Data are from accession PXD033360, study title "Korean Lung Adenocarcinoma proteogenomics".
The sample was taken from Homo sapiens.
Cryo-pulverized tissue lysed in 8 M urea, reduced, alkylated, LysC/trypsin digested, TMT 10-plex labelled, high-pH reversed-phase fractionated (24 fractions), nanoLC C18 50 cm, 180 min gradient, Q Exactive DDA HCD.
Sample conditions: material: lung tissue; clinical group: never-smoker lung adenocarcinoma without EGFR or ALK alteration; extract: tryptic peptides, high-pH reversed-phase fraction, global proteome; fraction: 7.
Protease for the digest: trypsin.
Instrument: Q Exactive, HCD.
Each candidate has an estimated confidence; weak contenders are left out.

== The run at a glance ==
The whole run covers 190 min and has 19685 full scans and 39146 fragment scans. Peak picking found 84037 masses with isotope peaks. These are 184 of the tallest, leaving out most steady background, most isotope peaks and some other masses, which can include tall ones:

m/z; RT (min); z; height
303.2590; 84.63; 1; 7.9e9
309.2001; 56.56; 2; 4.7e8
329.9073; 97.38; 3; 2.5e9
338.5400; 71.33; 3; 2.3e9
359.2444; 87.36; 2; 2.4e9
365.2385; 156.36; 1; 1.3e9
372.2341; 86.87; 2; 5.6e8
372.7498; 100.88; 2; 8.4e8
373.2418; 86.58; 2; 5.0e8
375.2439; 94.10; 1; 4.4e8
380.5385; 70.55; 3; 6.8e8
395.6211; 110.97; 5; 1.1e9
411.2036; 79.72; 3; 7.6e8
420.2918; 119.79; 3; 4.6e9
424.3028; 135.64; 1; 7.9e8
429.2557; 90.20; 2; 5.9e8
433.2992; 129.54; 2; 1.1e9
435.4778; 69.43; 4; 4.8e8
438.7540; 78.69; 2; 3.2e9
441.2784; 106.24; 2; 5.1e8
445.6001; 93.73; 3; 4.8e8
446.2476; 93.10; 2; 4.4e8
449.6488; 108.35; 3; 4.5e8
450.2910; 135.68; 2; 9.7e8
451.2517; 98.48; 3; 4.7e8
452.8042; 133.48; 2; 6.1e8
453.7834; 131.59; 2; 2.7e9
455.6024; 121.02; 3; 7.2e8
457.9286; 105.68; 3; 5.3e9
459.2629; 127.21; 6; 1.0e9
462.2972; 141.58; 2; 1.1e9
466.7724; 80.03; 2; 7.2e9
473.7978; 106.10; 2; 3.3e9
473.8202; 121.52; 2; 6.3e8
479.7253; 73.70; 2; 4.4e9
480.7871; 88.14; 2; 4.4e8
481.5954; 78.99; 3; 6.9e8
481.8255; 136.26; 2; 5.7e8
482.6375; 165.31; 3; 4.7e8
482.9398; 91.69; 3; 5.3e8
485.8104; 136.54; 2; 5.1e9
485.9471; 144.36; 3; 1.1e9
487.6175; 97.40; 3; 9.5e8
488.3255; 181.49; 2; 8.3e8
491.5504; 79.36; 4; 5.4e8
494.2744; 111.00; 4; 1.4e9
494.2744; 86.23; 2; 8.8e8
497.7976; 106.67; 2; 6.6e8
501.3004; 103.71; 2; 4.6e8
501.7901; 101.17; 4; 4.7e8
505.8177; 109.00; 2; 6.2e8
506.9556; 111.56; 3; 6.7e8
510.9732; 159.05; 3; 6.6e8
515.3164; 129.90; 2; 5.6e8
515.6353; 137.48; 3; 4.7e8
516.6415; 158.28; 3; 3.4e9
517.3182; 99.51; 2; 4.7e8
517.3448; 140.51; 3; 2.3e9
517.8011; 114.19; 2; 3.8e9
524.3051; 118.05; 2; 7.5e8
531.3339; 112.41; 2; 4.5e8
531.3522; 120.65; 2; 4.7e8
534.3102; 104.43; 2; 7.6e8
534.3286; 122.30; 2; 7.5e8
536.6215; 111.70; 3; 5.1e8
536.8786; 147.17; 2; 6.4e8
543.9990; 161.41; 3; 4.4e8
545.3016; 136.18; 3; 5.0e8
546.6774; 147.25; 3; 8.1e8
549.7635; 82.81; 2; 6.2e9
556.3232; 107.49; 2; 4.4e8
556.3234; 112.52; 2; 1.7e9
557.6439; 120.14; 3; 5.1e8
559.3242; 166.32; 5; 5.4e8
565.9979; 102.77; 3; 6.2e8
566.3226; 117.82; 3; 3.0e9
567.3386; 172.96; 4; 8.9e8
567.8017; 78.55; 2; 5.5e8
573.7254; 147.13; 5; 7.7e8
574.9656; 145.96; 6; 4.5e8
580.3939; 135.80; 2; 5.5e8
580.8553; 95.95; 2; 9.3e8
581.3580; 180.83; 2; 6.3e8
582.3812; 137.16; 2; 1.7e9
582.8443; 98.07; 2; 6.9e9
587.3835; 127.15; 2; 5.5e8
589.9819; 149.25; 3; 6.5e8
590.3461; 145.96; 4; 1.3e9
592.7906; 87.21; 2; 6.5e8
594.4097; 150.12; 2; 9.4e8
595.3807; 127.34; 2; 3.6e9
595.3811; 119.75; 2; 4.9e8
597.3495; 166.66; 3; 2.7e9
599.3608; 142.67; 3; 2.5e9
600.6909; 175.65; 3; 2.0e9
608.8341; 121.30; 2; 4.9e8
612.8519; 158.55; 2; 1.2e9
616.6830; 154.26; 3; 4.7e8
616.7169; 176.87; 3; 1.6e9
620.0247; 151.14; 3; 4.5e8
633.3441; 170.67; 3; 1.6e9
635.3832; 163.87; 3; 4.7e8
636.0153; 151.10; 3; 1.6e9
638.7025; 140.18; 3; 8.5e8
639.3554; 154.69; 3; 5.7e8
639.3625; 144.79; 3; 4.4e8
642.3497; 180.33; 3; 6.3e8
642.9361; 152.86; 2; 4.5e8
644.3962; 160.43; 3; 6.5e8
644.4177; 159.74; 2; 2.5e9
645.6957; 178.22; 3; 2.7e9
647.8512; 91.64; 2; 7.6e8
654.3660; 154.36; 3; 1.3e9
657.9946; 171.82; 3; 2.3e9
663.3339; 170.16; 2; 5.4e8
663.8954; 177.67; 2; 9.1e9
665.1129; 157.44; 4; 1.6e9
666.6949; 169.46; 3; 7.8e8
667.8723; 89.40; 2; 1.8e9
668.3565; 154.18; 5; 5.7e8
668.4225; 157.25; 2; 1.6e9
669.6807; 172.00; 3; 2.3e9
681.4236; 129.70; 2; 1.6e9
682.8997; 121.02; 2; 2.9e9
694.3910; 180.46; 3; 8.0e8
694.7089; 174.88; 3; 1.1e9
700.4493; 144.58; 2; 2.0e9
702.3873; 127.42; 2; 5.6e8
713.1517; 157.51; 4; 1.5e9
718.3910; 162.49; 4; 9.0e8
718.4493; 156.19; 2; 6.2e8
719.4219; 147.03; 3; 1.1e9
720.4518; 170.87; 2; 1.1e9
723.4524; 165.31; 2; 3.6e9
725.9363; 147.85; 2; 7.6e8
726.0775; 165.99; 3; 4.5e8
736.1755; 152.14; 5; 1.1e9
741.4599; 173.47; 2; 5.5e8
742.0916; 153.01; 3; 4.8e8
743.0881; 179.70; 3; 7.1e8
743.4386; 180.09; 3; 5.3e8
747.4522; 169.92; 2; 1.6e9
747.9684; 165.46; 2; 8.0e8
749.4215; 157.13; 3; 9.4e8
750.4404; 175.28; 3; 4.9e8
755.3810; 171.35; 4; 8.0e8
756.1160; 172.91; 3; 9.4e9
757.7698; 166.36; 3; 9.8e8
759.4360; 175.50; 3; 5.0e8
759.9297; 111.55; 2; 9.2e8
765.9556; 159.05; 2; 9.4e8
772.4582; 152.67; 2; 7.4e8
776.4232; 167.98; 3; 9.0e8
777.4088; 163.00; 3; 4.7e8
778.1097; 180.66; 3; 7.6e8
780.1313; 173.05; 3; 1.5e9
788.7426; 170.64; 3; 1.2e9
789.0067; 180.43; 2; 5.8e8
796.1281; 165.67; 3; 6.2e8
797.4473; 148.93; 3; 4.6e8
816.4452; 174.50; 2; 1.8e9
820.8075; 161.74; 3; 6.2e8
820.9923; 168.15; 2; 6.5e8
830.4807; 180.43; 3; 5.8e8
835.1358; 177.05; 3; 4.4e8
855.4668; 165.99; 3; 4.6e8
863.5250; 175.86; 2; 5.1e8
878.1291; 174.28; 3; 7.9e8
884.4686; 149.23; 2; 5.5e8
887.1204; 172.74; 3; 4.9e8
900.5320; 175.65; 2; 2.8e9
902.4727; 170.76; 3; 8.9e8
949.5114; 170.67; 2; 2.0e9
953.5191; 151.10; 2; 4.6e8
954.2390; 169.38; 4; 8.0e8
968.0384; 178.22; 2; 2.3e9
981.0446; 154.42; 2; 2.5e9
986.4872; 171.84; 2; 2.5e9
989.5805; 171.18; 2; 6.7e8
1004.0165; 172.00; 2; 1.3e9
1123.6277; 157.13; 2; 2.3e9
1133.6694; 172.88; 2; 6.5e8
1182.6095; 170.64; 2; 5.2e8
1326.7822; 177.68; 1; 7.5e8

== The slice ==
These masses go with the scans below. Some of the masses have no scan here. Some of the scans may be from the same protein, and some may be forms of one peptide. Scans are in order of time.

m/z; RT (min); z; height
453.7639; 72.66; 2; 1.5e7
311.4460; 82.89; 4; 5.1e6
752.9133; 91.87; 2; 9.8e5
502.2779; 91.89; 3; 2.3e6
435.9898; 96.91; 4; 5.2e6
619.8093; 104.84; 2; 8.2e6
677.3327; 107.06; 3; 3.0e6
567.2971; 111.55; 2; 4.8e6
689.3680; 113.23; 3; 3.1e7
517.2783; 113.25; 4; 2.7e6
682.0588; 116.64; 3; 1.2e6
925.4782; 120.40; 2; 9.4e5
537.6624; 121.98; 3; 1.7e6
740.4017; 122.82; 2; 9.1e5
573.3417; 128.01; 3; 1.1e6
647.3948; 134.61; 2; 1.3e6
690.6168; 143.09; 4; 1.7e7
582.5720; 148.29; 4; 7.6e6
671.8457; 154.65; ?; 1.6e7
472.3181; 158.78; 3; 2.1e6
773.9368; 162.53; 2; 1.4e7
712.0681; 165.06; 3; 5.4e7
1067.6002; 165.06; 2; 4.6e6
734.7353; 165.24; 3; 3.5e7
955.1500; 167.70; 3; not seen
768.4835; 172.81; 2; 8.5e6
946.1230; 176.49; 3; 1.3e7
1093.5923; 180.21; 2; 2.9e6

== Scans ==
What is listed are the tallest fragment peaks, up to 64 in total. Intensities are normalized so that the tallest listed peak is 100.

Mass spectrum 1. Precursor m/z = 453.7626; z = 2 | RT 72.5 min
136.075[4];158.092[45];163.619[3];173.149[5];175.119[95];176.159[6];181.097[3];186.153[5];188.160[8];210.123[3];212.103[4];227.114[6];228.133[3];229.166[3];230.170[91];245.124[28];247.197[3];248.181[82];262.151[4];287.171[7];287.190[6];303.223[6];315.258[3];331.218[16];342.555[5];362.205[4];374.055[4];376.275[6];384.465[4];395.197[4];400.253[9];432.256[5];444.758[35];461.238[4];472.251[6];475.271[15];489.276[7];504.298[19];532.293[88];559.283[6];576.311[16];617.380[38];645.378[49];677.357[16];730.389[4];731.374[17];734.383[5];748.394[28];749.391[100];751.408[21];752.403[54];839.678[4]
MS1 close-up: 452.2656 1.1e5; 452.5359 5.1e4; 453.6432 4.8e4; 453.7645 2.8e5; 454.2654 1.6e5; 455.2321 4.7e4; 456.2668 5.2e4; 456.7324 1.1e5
Candidate sequences:
1) [TMT6plex]-TSGGLSR 99%
Protein: Cingulin (CGN, Q9P2M7)
Peak annotations: 158.092 y1-NH3, 175.119 y1, 228.133 int(GGL), 230.170 whole tag, 245.124 y2-NH3, 262.151 y2, 303.223 a1, 331.218 b1, 432.256 y4, 444.758 parent-H2O²⁺, 472.251 y5-NH3, 475.271 b3, 489.276 y5, 504.298 a4, 532.293 b4, 559.283 y6-NH3, 576.311 y6, 617.380 a5, 645.378 b5

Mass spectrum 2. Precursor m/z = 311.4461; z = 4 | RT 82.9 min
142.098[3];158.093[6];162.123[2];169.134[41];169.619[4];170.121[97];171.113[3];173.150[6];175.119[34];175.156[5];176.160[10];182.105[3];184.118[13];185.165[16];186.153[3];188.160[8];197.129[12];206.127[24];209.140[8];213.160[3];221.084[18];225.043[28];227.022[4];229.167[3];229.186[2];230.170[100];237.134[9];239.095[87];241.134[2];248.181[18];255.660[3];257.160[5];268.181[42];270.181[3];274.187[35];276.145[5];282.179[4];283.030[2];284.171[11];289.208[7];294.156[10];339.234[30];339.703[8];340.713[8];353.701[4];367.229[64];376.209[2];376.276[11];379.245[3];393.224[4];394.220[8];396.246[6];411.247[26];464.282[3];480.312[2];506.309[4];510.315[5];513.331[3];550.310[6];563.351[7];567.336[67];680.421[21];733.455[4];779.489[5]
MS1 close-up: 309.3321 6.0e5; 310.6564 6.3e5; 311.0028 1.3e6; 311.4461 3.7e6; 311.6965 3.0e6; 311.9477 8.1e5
Candidate sequences:
1) [TMT6plex]-HPVIGVHVR 99%
Protein: Alpha-(1,6)-fucosyltransferase (FUT8, Q9BYC5)
Peak annotations: 158.093 y1-NH3, 175.119 y1, 184.118 b1²⁺, 206.127 y3²⁺, 230.170 whole tag, 255.660 y4²⁺, 257.160 y2-NH3, 270.181 int(VIG), 274.187 y2, 282.179 b3²⁺, 284.171 y5²⁺, 294.156 int(GVH), 339.234 a1, 340.713 y6²⁺, 367.229 b1, 393.224 int(GVHV), 394.220 y3-NH3, 411.247 y3, 464.282 b2, 510.315 y4, 550.310 y5-NH3, 563.351 b3, 567.336 y5, 680.421 y6, 733.455 b5, 779.489 y7

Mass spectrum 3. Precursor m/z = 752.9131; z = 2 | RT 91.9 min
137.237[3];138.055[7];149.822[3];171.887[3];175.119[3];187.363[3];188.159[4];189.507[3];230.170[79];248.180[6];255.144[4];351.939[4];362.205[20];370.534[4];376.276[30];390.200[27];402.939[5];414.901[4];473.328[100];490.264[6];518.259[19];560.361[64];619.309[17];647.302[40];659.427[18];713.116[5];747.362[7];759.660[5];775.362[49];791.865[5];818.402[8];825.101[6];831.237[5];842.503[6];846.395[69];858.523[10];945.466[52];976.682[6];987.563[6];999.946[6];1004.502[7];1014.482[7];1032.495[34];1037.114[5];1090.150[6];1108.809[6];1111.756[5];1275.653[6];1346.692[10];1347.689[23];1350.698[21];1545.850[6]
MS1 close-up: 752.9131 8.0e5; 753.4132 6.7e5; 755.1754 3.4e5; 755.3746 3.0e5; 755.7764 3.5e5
Candidate sequences:
1) [TMT6plex]-C[Carbamidomethyl]QEQAVSPK[TMT6plex] 99%
Protein: RAB6-interacting golgin (GORAB, Q5T7V8)
Peak annotations: 230.170 whole tag, 362.205 a1, 376.276 y1, 390.200 b1, 473.328 y2, 490.264 a2, 518.259 b2, 560.361 y3, 619.309 a3, 647.302 b3, 659.427 y4, 747.362 a4, 775.362 b4, 818.402 a5, 846.395 b5, 858.523 y6, 945.466 b6, 987.563 y7, 1004.502 a7, 1014.482 b7-H2O, 1032.495 b7

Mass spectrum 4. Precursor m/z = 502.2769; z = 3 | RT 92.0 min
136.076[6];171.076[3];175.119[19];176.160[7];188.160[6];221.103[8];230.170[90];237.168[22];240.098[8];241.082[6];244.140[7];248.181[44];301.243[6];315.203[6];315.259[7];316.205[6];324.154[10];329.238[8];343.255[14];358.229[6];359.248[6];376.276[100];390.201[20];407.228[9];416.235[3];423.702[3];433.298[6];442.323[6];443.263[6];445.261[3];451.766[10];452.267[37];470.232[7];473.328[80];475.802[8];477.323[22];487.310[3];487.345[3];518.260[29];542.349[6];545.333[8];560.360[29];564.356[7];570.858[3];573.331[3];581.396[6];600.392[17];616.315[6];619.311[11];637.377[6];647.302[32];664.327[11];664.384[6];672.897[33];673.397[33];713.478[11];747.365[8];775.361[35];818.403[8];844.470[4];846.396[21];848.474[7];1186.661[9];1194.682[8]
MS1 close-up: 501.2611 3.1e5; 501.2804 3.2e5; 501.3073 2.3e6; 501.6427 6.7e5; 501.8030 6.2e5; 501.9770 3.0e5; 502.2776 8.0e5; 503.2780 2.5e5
Same neutral mass as scan 3, in a different charge state and at about the same time. Recurring here: scan 3's b1, b2, b3, b4, b5, y1, y2 and y3.
Candidate sequences:
1) [TMT6plex]-C[Carbamidomethyl]QEQAVSPK[TMT6plex] 99%
Protein: RAB6-interacting golgin (GORAB, Q5T7V8)
Peak annotations: 230.170 whole tag, 237.168 y2²⁺, 359.248 y1-NH3, 376.276 y1, 390.201 b1, 473.328 y2, 518.260 b2, 542.349 y3-H2O, 560.360 y3, 619.311 a3, 647.302 b3, 747.365 a4, 775.361 b4, 818.403 a5, 846.396 b5

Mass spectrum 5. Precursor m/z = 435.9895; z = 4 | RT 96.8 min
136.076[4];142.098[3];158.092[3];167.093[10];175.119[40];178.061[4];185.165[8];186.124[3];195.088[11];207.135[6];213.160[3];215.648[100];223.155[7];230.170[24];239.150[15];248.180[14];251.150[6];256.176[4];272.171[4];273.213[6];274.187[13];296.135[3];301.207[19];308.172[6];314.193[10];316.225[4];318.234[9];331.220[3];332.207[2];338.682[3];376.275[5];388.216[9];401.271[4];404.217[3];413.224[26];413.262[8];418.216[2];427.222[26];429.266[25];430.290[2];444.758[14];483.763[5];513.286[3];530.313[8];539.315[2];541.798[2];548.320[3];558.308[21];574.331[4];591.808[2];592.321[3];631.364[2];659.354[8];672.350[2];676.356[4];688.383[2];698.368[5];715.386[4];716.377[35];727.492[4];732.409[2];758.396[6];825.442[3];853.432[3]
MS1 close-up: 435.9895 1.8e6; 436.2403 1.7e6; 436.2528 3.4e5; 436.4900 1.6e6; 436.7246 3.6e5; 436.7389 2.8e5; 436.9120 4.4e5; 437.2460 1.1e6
Candidate sequences:
1) [TMT6plex]-AQETGHLVMDVRR 99%
Protein: LIM domain only protein 7 (LMO7, Q8WWI1)
Peak annotations: 158.092 y1-NH3, 167.093 int(GH-CO), 175.119 y1, 185.165 int(LV-CO), 195.088 int(GH), 207.135 y3-NH3²⁺, 213.160 int(LV), 215.648 y3²⁺, 223.155 int(HL-CO), 230.170 whole tag, 251.150 int(HL), 256.176 int(VR), 273.213 a1, 296.135 int(TGH), 301.207 b1, 308.172 int(GHL), 314.193 y2-NH3, 331.220 y2, 338.682 y5²⁺, 388.216 y6²⁺, 401.271 a2, 413.262 y3-NH3, 418.216 b6-H2O²⁺, 427.222 b6²⁺, 429.266 b2, 430.290 y3, 444.758 y7²⁺, 483.763 b7²⁺, 513.286 y8²⁺, 530.313 a3, 541.798 y9²⁺, 558.308 b3, 592.321 y10²⁺, 631.364 a4, 659.354 b4, 676.356 y5, 688.383 a5, 698.368 b5-H2O, 716.377 b5, 758.396 y6-NH3, 825.442 a6, 853.432 b6

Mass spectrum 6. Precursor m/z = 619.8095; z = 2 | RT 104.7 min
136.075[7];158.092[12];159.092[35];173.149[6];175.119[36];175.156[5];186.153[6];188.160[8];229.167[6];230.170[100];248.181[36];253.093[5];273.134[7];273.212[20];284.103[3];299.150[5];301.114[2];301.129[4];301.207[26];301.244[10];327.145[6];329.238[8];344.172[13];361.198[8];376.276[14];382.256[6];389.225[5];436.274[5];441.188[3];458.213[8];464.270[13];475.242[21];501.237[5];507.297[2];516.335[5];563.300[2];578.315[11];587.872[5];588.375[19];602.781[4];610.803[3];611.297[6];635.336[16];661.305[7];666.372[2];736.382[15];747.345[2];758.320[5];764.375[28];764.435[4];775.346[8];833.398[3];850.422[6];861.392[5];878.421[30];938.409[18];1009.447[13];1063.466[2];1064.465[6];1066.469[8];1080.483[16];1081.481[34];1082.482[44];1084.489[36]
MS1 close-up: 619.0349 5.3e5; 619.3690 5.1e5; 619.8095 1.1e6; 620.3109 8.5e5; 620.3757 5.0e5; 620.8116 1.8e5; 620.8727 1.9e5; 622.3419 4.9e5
Candidate sequences:
1) [TMT6plex]-AYNGENWR 99%
Protein: Cartilage-associated protein (CRTAP, O75718)
Peak annotations: 136.075 immonium Y, 158.092 y1-NH3, 159.092 immonium W, 175.119 y1, 230.170 whole tag, 273.134 int(NW-CO), 273.212 a1, 301.114 int(NGE), 301.129 int(NW), 301.207 b1, 344.172 y2-NH3, 361.198 y2, 436.274 a2, 458.213 y3-NH3, 464.270 b2, 475.242 y3, 578.315 b3, 610.803 parent-H2O²⁺, 611.297 parent-NH3²⁺, 635.336 b4, 661.305 y5, 736.382 a5, 747.345 b5-NH3, 758.320 y6-NH3, 764.375 b5, 775.346 y6, 850.422 a6, 861.392 b6-NH3, 878.421 b6, 938.409 y7

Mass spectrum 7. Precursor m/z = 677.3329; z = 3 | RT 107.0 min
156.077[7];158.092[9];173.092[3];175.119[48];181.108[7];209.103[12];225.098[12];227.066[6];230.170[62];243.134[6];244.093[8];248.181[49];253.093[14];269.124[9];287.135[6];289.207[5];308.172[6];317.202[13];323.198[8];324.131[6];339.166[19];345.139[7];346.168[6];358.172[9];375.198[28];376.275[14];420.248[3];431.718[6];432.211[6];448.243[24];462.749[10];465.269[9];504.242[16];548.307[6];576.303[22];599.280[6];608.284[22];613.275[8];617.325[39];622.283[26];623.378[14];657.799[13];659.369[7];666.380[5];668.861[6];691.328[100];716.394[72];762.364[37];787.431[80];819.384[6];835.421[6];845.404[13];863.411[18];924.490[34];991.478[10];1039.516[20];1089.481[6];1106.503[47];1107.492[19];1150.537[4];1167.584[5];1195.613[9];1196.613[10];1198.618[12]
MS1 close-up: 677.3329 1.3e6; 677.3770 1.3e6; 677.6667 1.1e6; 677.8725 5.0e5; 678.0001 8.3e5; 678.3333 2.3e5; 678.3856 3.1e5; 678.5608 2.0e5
Candidate sequences:
1) [TMT6plex]-SMQDATQDHAVLEAER 99%
Protein: Cingulin (CGN, Q9P2M7)
Peak annotations: 158.092 y1-NH3, 173.092 int(AT), 175.119 y1, 181.108 int(HA-CO), 209.103 int(HA), 225.098 int(DH-CO), 230.170 whole tag, 243.134 int(LE), 244.093 int(QD), 253.093 int(DH), 287.135 y2-NH3, 289.207 a1, 308.172 int(HAV), 317.202 b1, 324.131 int(DHA), 345.139 int(TQD), 358.172 y3-NH3, 375.198 y3, 420.248 a2, 448.243 b2, 462.749 y8²⁺, 504.242 y4, 548.307 a3, 576.303 b3, 613.275 b9-H2O²⁺, 617.325 y5, 622.283 b9²⁺, 657.799 b10²⁺, 691.328 b4, 716.394 y6, 762.364 b5, 787.431 y7, 835.421 a6, 845.404 b6-H2O, 863.411 b6, 924.490 y8, 991.478 b7, 1039.516 y9, 1089.481 b8-NH3, 1106.503 b8, 1167.584 y10

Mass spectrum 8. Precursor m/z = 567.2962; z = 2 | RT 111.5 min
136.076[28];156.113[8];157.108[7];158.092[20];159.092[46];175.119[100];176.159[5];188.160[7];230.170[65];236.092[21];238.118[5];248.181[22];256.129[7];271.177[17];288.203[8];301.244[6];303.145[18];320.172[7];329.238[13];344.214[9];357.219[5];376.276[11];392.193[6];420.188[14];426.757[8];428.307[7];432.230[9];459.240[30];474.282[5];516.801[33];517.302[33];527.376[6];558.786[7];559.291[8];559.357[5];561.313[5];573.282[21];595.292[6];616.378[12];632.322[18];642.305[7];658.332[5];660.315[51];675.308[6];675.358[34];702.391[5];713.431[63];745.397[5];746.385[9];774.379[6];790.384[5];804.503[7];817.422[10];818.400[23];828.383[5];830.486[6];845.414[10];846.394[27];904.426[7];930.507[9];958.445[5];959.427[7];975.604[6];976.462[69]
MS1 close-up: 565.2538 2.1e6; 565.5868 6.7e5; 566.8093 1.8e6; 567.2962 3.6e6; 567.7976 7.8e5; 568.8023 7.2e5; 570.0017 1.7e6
Candidate sequences:
1) [TMT6plex]-NDNSWIR 99%
Protein: LIM domain only protein 7 (LMO7, Q8WWI1)
Peak annotations: 157.108 y1-H2O, 158.092 y1-NH3, 159.092 immonium W, 175.119 y1, 230.170 whole tag, 271.177 y2-NH3, 288.203 y2, 344.214 b1, 459.240 b2, 474.282 y3, 558.786 parent-NH3²⁺, 559.291 parent-NH3²⁺ 13C, 561.313 y4, 573.282 b3, 632.322 a4, 642.305 b4-H2O, 658.332 y5-NH3, 660.315 b4, 675.358 y5, 790.384 y6, 818.400 a5, 828.383 b5-H2O, 846.394 b5

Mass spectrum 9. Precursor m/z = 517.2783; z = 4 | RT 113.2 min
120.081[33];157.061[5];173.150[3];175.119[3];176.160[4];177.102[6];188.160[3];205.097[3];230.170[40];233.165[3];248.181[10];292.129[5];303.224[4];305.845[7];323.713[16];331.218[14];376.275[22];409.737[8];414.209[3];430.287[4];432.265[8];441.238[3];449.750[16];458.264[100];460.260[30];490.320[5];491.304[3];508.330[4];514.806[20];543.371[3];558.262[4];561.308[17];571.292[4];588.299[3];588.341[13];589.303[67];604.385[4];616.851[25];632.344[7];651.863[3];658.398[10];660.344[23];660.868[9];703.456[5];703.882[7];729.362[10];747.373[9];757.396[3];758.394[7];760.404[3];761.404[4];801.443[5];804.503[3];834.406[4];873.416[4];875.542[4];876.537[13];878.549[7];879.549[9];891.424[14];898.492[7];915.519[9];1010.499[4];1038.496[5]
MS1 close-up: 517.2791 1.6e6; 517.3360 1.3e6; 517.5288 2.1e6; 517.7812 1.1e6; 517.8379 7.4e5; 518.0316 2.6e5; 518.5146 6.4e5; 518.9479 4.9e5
Candidate sequences:
1) [TMT6plex]-TEEASSGFLPGDRNK[TMT6plex] 99%
Protein: LIM domain only protein 7 (LMO7, Q8WWI1)
Peak annotations: 120.081 immonium F, 177.102 int(GF-CO), 205.097 int(GF), 230.170 whole tag, 292.129 int(SGF), 303.224 a1, 305.845 y6³⁺, 323.713 y3²⁺, 331.218 b1, 376.275 y1, 409.737 y5²⁺, 432.265 a2, 449.750 y6-NH3²⁺, 458.264 y6²⁺, 460.260 b2, 490.320 y2, 514.806 y7²⁺, 561.308 a3, 571.292 b3-H2O, 588.341 y8²⁺, 589.303 b3, 616.851 y9²⁺, 632.344 a4, 660.344 b4, 703.882 y11²⁺, 729.362 b5-H2O, 747.373 b5, 801.443 y5-NH3, 834.406 b6, 873.416 b7-H2O, 891.424 b7, 898.492 y6-NH3, 915.519 y6, 1010.499 a8, 1038.496 b8

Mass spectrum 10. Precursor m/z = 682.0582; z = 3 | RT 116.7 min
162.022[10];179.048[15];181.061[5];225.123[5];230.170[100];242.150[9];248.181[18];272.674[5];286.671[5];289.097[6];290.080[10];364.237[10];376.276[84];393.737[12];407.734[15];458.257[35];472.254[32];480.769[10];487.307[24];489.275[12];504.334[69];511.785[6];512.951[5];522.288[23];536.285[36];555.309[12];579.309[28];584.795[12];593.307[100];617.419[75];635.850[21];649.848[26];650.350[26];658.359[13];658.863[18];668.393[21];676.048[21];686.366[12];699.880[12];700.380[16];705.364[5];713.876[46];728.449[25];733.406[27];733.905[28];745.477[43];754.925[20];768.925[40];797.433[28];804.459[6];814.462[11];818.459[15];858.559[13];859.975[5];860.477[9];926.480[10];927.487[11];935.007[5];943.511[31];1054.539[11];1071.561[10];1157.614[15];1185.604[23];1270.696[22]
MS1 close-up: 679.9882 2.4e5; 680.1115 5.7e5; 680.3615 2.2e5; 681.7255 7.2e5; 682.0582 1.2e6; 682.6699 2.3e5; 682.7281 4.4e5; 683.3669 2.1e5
Candidate sequences:
1) [TMT6plex]-GRELEEQNLQLQK[TMT6plex] with an M+1 precursor 99%
Protein: Cingulin (CGN, Q9P2M7)
Peak annotations: 230.170 whole tag, 242.150 int(LQ), 286.671 b3²⁺, 376.276 y1, 407.734 b5²⁺, 472.254 b6²⁺, 487.307 y2-NH3, 504.334 y2, 536.285 b7²⁺, 555.309 b3-NH3, 584.795 b8-NH3²⁺, 593.307 b8²⁺, 617.419 y3, 649.848 b9²⁺, 650.350 b9²⁺ 13C, 668.393 b4-NH3, 676.048 parent-NH3³⁺, 705.364 b10-NH3²⁺, 713.876 b10²⁺, 728.449 y4-NH3, 745.477 y4, 797.433 b5-NH3, 814.462 b5, 858.559 y5, 926.480 b6-NH3, 927.487 b6-NH3 13C, 943.511 b6, 1054.539 b7-NH3, 1071.561 b7, 1157.614 a8, 1185.604 b8

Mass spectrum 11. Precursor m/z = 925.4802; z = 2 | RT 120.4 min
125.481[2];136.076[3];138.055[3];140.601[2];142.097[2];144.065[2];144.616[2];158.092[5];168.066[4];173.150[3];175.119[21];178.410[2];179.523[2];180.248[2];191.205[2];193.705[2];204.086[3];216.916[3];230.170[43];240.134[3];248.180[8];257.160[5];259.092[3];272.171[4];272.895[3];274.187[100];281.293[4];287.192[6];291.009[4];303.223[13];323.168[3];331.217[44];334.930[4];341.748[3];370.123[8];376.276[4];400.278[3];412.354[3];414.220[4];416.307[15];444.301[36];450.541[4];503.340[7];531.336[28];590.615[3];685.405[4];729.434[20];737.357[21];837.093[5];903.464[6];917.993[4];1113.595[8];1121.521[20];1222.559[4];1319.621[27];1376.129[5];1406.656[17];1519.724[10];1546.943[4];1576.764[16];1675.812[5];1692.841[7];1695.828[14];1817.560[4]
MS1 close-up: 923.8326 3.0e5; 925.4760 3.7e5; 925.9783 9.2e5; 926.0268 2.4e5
Candidate sequences:
1) [TMT6plex]-TLSPTPSAEGYQDVR 99%
Protein: Actin-binding LIM protein 1 (ABLIM1, O14639)
Peak annotations: 136.076 immonium Y, 158.092 y1-NH3, 175.119 y1, 230.170 whole tag, 257.160 y2-NH3, 274.187 y2, 303.223 a1, 331.217 b1, 416.307 a2, 444.301 b2, 503.340 a3, 531.336 b3, 729.434 b5, 737.357 y6, 1113.595 b9, 1121.521 y10, 1222.559 y11, 1319.621 y12, 1406.656 y13, 1519.724 y14, 1576.764 b13

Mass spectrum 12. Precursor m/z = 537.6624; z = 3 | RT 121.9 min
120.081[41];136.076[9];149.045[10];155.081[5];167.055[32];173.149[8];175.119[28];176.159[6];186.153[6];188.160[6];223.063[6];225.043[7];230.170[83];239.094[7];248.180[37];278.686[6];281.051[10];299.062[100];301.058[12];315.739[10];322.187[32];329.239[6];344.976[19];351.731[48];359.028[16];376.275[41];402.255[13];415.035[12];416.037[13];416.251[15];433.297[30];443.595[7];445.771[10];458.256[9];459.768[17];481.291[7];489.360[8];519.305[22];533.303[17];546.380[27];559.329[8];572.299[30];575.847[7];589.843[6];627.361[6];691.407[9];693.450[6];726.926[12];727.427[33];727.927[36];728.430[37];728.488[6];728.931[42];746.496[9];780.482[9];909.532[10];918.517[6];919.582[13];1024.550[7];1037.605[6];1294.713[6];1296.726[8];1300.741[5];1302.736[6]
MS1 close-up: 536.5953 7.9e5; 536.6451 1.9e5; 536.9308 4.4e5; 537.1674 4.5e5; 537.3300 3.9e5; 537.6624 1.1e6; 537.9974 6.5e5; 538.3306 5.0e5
Candidate sequences:
1) [TMT6plex]-K[TMT6plex]DESFLGK[TMT6plex] 99%
Protein: Beta-parvin (PARVB, Q9HBI1)
Peak annotations: 120.081 immonium F, 230.170 whole tag, 351.731 b2²⁺, 376.275 y1, 416.251 b3²⁺, 433.297 y2, 459.768 b4²⁺, 533.303 b5²⁺, 546.380 y3, 589.843 b6²⁺, 693.450 y4, 780.482 y5, 1024.550 y7

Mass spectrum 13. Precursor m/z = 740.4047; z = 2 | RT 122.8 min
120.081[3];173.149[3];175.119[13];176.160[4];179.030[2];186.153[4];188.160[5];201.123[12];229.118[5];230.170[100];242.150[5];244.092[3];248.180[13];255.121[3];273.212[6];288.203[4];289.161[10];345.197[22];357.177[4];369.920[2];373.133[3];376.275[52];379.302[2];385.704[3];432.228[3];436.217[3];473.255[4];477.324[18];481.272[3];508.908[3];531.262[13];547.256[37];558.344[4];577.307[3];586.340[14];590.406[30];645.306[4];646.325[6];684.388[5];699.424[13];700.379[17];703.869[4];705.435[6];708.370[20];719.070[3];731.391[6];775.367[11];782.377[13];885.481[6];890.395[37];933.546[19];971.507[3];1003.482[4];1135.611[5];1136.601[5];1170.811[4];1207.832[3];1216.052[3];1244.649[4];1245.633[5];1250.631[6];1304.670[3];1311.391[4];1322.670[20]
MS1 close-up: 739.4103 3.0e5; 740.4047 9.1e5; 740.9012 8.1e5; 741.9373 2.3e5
Candidate sequences:
1) [TMT6plex]-DSDVEDLTK[TMT6plex] 90%
Protein: Legumain (LGMN, Q99538)
Peak annotations: 230.170 whole tag, 345.197 b1, 376.275 y1, 432.228 b2, 477.324 y2, 547.256 b3, 590.406 y3, 646.325 b4, 705.435 y4, 731.391 parent-H2O²⁺, 775.367 b5, 890.395 b6, 933.546 y6, 1003.482 b7, 1135.611 y8

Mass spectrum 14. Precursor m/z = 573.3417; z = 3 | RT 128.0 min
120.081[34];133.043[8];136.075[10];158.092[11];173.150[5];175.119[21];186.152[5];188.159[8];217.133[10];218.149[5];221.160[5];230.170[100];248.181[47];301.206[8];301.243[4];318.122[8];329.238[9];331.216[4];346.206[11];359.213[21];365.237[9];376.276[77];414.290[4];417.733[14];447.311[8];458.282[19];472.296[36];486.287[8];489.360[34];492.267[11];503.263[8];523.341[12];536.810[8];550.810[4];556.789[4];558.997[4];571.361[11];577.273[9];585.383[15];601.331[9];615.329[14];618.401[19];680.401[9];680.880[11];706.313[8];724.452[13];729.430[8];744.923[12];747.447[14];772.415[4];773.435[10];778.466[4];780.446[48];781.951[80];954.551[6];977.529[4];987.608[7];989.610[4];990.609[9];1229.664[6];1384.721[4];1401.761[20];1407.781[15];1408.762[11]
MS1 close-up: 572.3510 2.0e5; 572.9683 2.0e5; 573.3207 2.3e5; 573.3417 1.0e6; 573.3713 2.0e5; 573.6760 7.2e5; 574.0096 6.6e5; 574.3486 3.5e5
Candidate sequences:
1) [TMT6plex]-ELLRTQ[Deamidated]EELK[TMT6plex] 98%
Protein: Cingulin (CGN, Q9P2M7)
Peak annotations: 230.170 whole tag, 331.216 a1, 359.213 b1, 376.276 y1, 472.296 b2, 486.287 b6²⁺, 489.360 y2, 550.810 b7²⁺, 585.383 b3, 615.329 b8²⁺, 618.401 y3, 680.401 y9²⁺, 724.452 b4-NH3, 729.430 y4-H2O, 747.447 y4, 954.551 b6-NH3, 977.529 y6, 1229.664 b8

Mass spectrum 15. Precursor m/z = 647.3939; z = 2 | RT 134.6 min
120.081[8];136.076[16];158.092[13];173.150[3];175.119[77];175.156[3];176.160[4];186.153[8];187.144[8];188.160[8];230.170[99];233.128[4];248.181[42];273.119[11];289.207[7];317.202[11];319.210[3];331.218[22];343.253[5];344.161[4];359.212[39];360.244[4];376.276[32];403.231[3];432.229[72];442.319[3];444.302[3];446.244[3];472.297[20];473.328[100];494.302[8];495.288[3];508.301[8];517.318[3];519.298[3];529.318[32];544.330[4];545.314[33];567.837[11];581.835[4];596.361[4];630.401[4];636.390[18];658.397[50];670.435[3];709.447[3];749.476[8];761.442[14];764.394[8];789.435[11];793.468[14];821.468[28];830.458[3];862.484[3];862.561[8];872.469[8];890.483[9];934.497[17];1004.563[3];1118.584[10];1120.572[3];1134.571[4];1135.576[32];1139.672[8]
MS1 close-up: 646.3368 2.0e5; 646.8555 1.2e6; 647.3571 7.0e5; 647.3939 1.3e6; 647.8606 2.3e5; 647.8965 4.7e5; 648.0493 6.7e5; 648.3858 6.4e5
Candidate sequences:
1) [TMT6plex]-SDILYPK[TMT6plex] 99%
Protein: DNA-directed RNA polymerase III subunit RPC5 (POLR3E, Q9NVU0)
Peak annotations: 136.076 immonium Y, 230.170 whole tag, 289.207 a1, 317.202 b1, 376.276 y1, 432.229 b2, 473.328 y2, 517.318 a3, 545.314 b3, 630.401 a4, 636.390 y3, 658.397 b4, 749.476 y4, 793.468 a5, 821.468 b5, 862.561 y5
Another precursor seems to contribute: [TMT6plex]-ELGPYTLDR, 2+, precursor 646.86. Ions: 175.119 y1, 403.231 y3, 472.297 b2, 529.318 b3, 764.394 y6, 789.435 b5, 890.483 b6, 934.497 y8

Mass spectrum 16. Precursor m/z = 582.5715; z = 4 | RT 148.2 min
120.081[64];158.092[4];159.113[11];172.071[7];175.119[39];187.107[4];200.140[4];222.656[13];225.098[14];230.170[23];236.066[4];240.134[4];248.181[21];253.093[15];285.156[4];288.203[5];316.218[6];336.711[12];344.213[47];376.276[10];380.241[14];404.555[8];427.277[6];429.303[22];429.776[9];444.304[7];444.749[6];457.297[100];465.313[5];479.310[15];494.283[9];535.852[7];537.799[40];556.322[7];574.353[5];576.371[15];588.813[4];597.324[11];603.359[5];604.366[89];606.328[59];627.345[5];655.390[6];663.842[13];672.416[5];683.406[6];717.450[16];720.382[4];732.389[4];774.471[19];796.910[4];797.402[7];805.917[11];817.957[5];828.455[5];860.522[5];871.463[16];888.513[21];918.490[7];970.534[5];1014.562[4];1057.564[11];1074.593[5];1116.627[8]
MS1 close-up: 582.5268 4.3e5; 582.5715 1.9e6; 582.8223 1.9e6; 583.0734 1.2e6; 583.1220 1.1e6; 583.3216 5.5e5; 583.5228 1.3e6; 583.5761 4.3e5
Candidate sequences:
1) [TMT6plex]-NLFIGNLDHSVSEVELRR 99%
Protein: Putative RNA-binding protein 15B (RBM15B, Q8NDT2)
Peak annotations: 120.081 immonium F, 158.092 y1-NH3, 159.113 int(SV-CO), 172.071 int(GN), 175.119 y1, 187.107 int(SV), 222.656 y3²⁺, 225.098 int(HS), 230.170 whole tag, 253.093 int(DH), 285.156 int(IGN), 316.218 a1, 336.711 y5²⁺, 344.213 b1, 404.555 y10³⁺, 427.277 y3-NH3, 429.303 a2, 444.304 y3, 444.749 y7²⁺, 457.297 b2, 494.283 y8²⁺, 537.799 y9²⁺, 556.322 y4-NH3, 576.371 a3, 597.324 y10-H2O²⁺, 604.366 b3, 606.328 y10²⁺, 627.345 b9²⁺, 655.390 y5-NH3, 663.842 y11²⁺, 672.416 y5, 717.450 b4, 774.471 b5, 796.910 y14-H2O²⁺, 797.402 y14-NH3²⁺, 805.917 y14²⁺, 860.522 a6, 871.463 y7-NH3, 888.513 b6, 970.534 y8-NH3, 1057.564 y9-NH3, 1074.593 y9, 1116.627 b8

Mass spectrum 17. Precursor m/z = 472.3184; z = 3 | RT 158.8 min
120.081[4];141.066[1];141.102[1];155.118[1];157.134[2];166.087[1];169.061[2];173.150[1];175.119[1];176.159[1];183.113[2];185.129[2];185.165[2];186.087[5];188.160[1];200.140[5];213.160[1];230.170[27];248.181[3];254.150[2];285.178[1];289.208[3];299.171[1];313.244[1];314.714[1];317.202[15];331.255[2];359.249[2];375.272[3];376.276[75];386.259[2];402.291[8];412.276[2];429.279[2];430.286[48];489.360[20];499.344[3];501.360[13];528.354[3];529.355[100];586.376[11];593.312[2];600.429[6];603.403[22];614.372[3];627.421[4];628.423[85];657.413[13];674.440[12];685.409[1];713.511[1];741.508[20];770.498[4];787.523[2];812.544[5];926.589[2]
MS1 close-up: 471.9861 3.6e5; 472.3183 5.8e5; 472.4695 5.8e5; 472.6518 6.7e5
Candidate sequences:
1) [TMT6plex]-SLVVLANIK[TMT6plex] 99%
Protein: Acetyl-CoA acetyltransferase, mitochondrial (ACAT1, P24752)
Peak annotations: 157.134 int(LA-CO), 185.129 int(LA), 185.165 int(LV-CO), 186.087 int(AN), 213.160 int(LV), 230.170 whole tag, 289.208 a1, 299.171 int(LAN), 317.202 b1, 359.249 y1-NH3, 376.276 y1, 402.291 a2, 412.276 b2-H2O, 430.286 b2, 489.360 y2, 501.360 a3, 529.355 b3, 586.376 y3-NH3, 600.429 a4, 603.403 y3, 628.423 b4, 657.413 y4-NH3, 674.440 y4, 713.511 a5, 741.508 b5, 770.498 y5-NH3, 787.523 y5, 812.544 b6, 926.589 b7

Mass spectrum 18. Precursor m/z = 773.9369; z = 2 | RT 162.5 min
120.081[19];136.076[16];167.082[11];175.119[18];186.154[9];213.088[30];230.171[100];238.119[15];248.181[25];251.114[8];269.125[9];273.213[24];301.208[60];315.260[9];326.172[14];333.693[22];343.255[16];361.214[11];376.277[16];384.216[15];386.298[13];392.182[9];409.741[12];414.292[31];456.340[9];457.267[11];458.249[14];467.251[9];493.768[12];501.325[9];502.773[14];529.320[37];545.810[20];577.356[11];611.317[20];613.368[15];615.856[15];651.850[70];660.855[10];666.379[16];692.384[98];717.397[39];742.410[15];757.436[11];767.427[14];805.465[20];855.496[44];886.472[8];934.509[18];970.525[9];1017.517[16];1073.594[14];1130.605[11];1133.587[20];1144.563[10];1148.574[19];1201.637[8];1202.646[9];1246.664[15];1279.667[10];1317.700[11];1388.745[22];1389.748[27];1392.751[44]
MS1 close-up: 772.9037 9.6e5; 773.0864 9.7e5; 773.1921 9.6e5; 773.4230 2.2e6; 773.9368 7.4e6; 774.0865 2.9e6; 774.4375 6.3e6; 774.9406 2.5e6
Candidate sequences:
1) [TMT6plex]-AIYDIERPDLI 99%
Protein: Actin-binding LIM protein 1 (ABLIM1, O14639)
Peak annotations: 136.076 immonium Y, 230.171 whole tag, 273.213 a1, 301.208 b1, 326.172 int(PDL), 386.298 a2, 392.182 int(IYD), 414.292 b2, 457.267 y4, 545.810 b7²⁺, 577.356 b3, 613.368 y5, 651.850 b9²⁺, 692.384 b4, 742.410 y6, 805.465 b5, 855.496 y7, 934.509 b6, 970.525 y8, 1073.594 b7-NH3, 1133.587 y9, 1246.664 y10

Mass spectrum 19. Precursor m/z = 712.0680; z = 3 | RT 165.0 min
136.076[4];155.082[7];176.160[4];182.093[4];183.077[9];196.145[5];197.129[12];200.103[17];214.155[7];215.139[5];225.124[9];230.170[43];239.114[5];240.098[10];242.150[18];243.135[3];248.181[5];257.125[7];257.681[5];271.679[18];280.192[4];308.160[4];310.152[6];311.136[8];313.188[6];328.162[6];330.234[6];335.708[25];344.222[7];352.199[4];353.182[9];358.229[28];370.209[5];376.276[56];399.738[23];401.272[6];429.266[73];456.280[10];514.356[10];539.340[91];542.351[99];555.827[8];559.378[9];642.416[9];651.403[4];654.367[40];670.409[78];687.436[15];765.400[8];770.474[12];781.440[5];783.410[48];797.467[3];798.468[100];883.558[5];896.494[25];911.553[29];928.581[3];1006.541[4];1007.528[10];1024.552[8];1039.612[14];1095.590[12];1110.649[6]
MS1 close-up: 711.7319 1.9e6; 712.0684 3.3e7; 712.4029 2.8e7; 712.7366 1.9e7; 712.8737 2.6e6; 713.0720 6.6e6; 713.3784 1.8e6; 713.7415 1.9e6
Candidate sequences:
1) [TMT6plex]-QALQQLQAQLEDYK[TMT6plex] 99%
Protein: Cingulin (CGN, Q9P2M7)
Peak annotations: 136.076 immonium Y, 200.103 int(QA), 214.155 int(LQ-CO), 215.139 int(LE-CO), 225.124 int(LE-H2O), 230.170 whole tag, 242.150 int(LQ), 243.135 int(LE), 257.125 int(QQ), 313.188 int(ALQ), 328.162 int(QAQ), 330.234 a1, 358.229 b1, 370.209 int(LQQ), 376.276 y1, 401.272 a2, 429.266 b2, 514.356 a3, 539.340 y2, 542.351 b3, 642.416 a4, 654.367 y3, 670.409 b4, 765.400 y4-H2O, 770.474 a5, 781.440 b5-NH3, 783.410 y4, 798.468 b5, 883.558 a6, 896.494 y5, 911.553 b6, 1006.541 y6-H2O, 1007.528 y6-NH3, 1024.552 y6, 1039.612 b7, 1095.590 y7, 1110.649 b8

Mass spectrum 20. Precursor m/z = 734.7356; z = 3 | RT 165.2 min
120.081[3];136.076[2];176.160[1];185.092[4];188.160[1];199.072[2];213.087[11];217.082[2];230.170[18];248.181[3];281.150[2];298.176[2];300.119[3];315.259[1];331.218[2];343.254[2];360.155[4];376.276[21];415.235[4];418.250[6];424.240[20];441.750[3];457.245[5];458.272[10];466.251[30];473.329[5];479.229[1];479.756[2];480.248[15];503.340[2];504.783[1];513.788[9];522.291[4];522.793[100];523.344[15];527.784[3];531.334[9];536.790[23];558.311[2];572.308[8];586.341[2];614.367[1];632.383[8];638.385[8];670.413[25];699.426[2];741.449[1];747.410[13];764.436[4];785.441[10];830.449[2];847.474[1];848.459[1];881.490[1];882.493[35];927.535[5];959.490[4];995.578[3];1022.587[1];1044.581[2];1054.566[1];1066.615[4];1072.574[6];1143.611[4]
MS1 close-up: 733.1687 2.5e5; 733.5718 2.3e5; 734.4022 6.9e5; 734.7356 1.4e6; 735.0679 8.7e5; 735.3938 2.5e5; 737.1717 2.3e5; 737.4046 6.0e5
Candidate sequences:
1) [TMT6plex]-TSITDM[Oxidation]ELALPDFFK[TMT6plex] 90%
Protein: Cartilage-associated protein (CRTAP, O75718)
Peak annotations: 120.081 immonium F, 230.170 whole tag, 331.218 b1, 360.155 int(PDF), 376.276 y1, 418.250 b2, 441.750 y5²⁺, 503.340 a3, 523.344 y2, 531.334 b3, 614.367 b4-H2O, 632.383 b4, 670.413 y3, 747.410 b5, 785.441 y4, 830.449 b6-CH4SO, 882.493 y5, 959.490 b7-CH4SO, 995.578 y6, 1066.615 y7, 1072.574 b8-CH4SO, 1143.611 b9-CH4SO

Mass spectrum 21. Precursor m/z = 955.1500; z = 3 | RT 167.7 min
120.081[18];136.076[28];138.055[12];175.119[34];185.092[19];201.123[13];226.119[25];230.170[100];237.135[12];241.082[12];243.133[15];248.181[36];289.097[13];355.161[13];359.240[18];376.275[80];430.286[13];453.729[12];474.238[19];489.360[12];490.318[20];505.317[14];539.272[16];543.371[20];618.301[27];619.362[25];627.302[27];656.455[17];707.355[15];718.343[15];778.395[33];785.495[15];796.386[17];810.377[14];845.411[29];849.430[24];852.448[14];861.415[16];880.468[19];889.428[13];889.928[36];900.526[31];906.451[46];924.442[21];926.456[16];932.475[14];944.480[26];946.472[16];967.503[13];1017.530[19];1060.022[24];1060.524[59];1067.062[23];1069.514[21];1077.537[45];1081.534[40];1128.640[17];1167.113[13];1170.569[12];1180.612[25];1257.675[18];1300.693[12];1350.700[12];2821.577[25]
Candidate sequences:
1) [TMT6plex]-DNFTAAGYTTLEAVVHVNQEDLAR 99%
Protein: Ephrin type-A receptor 4 (EPHA4, P54764)
Peak annotations: 120.081 immonium F, 136.076 immonium Y, 175.119 y1, 230.170 whole tag, 359.240 y3, 707.355 b4, 778.395 b5, 845.411 y7, 849.430 b6, 889.428 b7-NH3, 906.451 b7, 944.480 y8, 1069.514 b8, 1081.534 y9, 1170.569 b9, 1180.612 y10

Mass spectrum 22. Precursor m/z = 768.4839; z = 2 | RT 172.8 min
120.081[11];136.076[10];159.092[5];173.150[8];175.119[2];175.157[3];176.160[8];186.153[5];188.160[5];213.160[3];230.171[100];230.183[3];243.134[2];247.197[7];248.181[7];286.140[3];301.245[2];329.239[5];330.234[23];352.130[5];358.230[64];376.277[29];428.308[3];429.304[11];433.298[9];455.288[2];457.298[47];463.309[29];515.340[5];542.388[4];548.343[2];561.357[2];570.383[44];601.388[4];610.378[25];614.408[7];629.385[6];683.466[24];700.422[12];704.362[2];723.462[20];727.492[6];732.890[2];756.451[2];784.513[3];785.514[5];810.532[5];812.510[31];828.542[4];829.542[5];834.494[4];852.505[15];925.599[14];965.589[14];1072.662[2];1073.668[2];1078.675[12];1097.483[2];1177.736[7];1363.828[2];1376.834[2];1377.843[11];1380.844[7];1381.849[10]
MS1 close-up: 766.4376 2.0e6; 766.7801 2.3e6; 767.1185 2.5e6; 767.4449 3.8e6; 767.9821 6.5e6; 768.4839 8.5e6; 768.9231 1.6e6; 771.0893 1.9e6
Candidate sequences:
1) [TMT6plex]-QVLLEIFSK[TMT6plex] with an M+1 precursor 99%
Protein: DNA-directed RNA polymerase III subunit RPC5 (POLR3E, Q9NVU0)
Peak annotations: 120.081 immonium F, 213.160 int(VL), 230.171 whole tag, 243.134 int(LE), 330.234 a1, 358.230 b1, 376.277 y1, 429.304 a2, 455.288 int(VLLE), 457.298 b2, 463.309 y2, 542.388 a3, 570.383 b3, 610.378 y3, 683.466 b4, 723.462 y4, 784.513 a5, 785.514 a5 13C, 812.510 b5, 834.494 y5-H2O, 852.505 y5, 925.599 b6, 965.589 y6, 1072.662 b7, 1073.668 b7 13C, 1078.675 y7, 1177.736 y8

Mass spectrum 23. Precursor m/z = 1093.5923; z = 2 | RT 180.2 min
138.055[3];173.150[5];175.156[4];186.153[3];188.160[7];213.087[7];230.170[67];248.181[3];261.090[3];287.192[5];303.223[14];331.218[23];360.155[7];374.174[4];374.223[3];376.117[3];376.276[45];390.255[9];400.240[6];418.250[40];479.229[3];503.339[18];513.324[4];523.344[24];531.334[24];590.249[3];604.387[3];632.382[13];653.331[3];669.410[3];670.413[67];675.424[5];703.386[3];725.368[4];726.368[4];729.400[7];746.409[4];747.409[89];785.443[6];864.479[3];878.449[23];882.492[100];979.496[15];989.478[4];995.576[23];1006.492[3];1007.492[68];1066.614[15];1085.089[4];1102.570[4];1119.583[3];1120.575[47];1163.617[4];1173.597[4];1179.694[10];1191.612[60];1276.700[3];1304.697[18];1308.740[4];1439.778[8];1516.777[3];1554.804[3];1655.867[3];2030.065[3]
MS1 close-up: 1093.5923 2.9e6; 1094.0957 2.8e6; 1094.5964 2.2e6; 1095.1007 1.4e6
Against scan 20, this peptide measures about 16.01 Da lighter. Recurring here: that scan's b5, y1, y2, y3, y4, y5, y6 and y7.
Candidate sequences:
1) [TMT6plex]-TSITDMELALPDFFK[TMT6plex] 99%
Protein: Cartilage-associated protein (CRTAP, O75718)
Peak annotations: 213.087 int(PD), 230.170 whole tag, 261.090 int(ME), 303.223 a1, 331.218 b1, 360.155 int(PDF), 374.174 int(MEL), 376.117 int(DME), 376.276 y1, 390.255 a2, 400.240 b2-H2O, 418.250 b2, 503.339 a3, 513.324 b3-H2O, 523.344 y2, 531.334 b3, 604.387 a4, 632.382 b4, 670.413 y3, 729.400 b5-H2O, 747.409 b5, 785.443 y4, 864.479 y5-H2O, 878.449 b6, 882.492 y5, 979.496 a7, 989.478 b7-H2O, 995.576 y6, 1007.492 b7, 1066.614 y7, 1085.089 parent-NH3²⁺, 1102.570 b8-H2O, 1120.575 b8, 1163.617 a9, 1173.597 b9-H2O, 1179.694 y8, 1191.612 b9, 1276.700 a10, 1304.697 b10, 1308.740 y9, 1439.778 y10, 1516.777 b12, 1554.804 y11, 1655.867 y12

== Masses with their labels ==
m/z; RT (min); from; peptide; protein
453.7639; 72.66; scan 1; [TMT6plex]-TSGGLSR; CGN
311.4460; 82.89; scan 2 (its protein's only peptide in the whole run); [TMT6plex]-HPVIGVHVR; FUT8 (rests on one peptide)
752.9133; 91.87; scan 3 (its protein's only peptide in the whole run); [TMT6plex]-C[Carbamidomethyl]QEQAVSPK[TMT6plex]; GORAB (rests on one peptide)
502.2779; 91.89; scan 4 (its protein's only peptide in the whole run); [TMT6plex]-C[Carbamidomethyl]QEQAVSPK[TMT6plex]; GORAB (rests on one peptide)
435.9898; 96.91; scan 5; [TMT6plex]-AQETGHLVMDVRR; LMO7
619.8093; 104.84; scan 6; [TMT6plex]-AYNGENWR; CRTAP
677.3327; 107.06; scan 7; [TMT6plex]-SMQDATQDHAVLEAER; CGN
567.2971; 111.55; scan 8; [TMT6plex]-NDNSWIR; LMO7
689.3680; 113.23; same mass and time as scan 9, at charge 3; [TMT6plex]-TEEASSGFLPGDRNK[TMT6plex]; LMO7
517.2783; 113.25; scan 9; [TMT6plex]-TEEASSGFLPGDRNK[TMT6plex]; LMO7
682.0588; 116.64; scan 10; [TMT6plex]-GRELEEQNLQLQK[TMT6plex] with an M+1 precursor; CGN
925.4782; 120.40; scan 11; [TMT6plex]-TLSPTPSAEGYQDVR; ABLIM1
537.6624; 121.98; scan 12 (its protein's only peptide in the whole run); [TMT6plex]-K[TMT6plex]DESFLGK[TMT6plex]; PARVB (rests on one peptide)
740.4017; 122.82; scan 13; [TMT6plex]-DSDVEDLTK[TMT6plex]; LGMN
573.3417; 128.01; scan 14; [TMT6plex]-ELLRTQ[Deamidated]EELK[TMT6plex]; CGN
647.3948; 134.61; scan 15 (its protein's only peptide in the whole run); [TMT6plex]-SDILYPK[TMT6plex]; POLR3E (rests on one peptide)
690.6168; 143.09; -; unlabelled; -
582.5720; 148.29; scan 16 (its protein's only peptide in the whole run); [TMT6plex]-NLFIGNLDHSVSEVELRR; RBM15B (rests on one peptide)
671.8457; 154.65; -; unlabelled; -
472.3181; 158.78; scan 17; [TMT6plex]-SLVVLANIK[TMT6plex]; ACAT1
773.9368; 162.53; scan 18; [TMT6plex]-AIYDIERPDLI; ABLIM1
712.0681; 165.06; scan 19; [TMT6plex]-QALQQLQAQLEDYK[TMT6plex]; CGN
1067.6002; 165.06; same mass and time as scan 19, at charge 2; [TMT6plex]-QALQQLQAQLEDYK[TMT6plex]; CGN
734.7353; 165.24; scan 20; [TMT6plex]-TSITDM[Oxidation]ELALPDFFK[TMT6plex]; CRTAP
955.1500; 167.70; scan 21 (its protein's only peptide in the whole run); [TMT6plex]-DNFTAAGYTTLEAVVHVNQEDLAR; EPHA4 (rests on one peptide)
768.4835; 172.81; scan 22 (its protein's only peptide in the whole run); [TMT6plex]-QVLLEIFSK[TMT6plex] with an M+1 precursor; POLR3E (rests on one peptide)
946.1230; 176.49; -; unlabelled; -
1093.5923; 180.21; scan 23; [TMT6plex]-TSITDMELALPDFFK[TMT6plex]; CRTAP

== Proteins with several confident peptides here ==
- Scans 1, 7, 10, 14 and 19: 5 peptides of Cingulin (CGN, Q9P2M7). These scans cover residues 532-547, 633-642, 676-688, 867-880 and 904-910 of its 1203 residues.
- Scans 5, 8 and 9: 3 peptides of LIM domain only protein 7 (LMO7, Q8WWI1). These scans cover residues 1111-1123, 1406-1420 and 1482-1488 of its 1683 residues.
- Scans 6, 20 and 23: 2 peptides of Cartilage-associated protein (CRTAP, O75718). These scans cover residues 216-238 of its 401 residues.
- Scans 11 and 18: 2 peptides of Actin-binding LIM protein 1 (ABLIM1, O14639). These scans cover residues 394-404 and 429-443 of its 778 residues.
- Scans 15 and 22: 2 peptides of DNA-directed RNA polymerase III subunit RPC5 (POLR3E, Q9NVU0). These scans cover residues 329-335 and 651-659 of its 708 residues.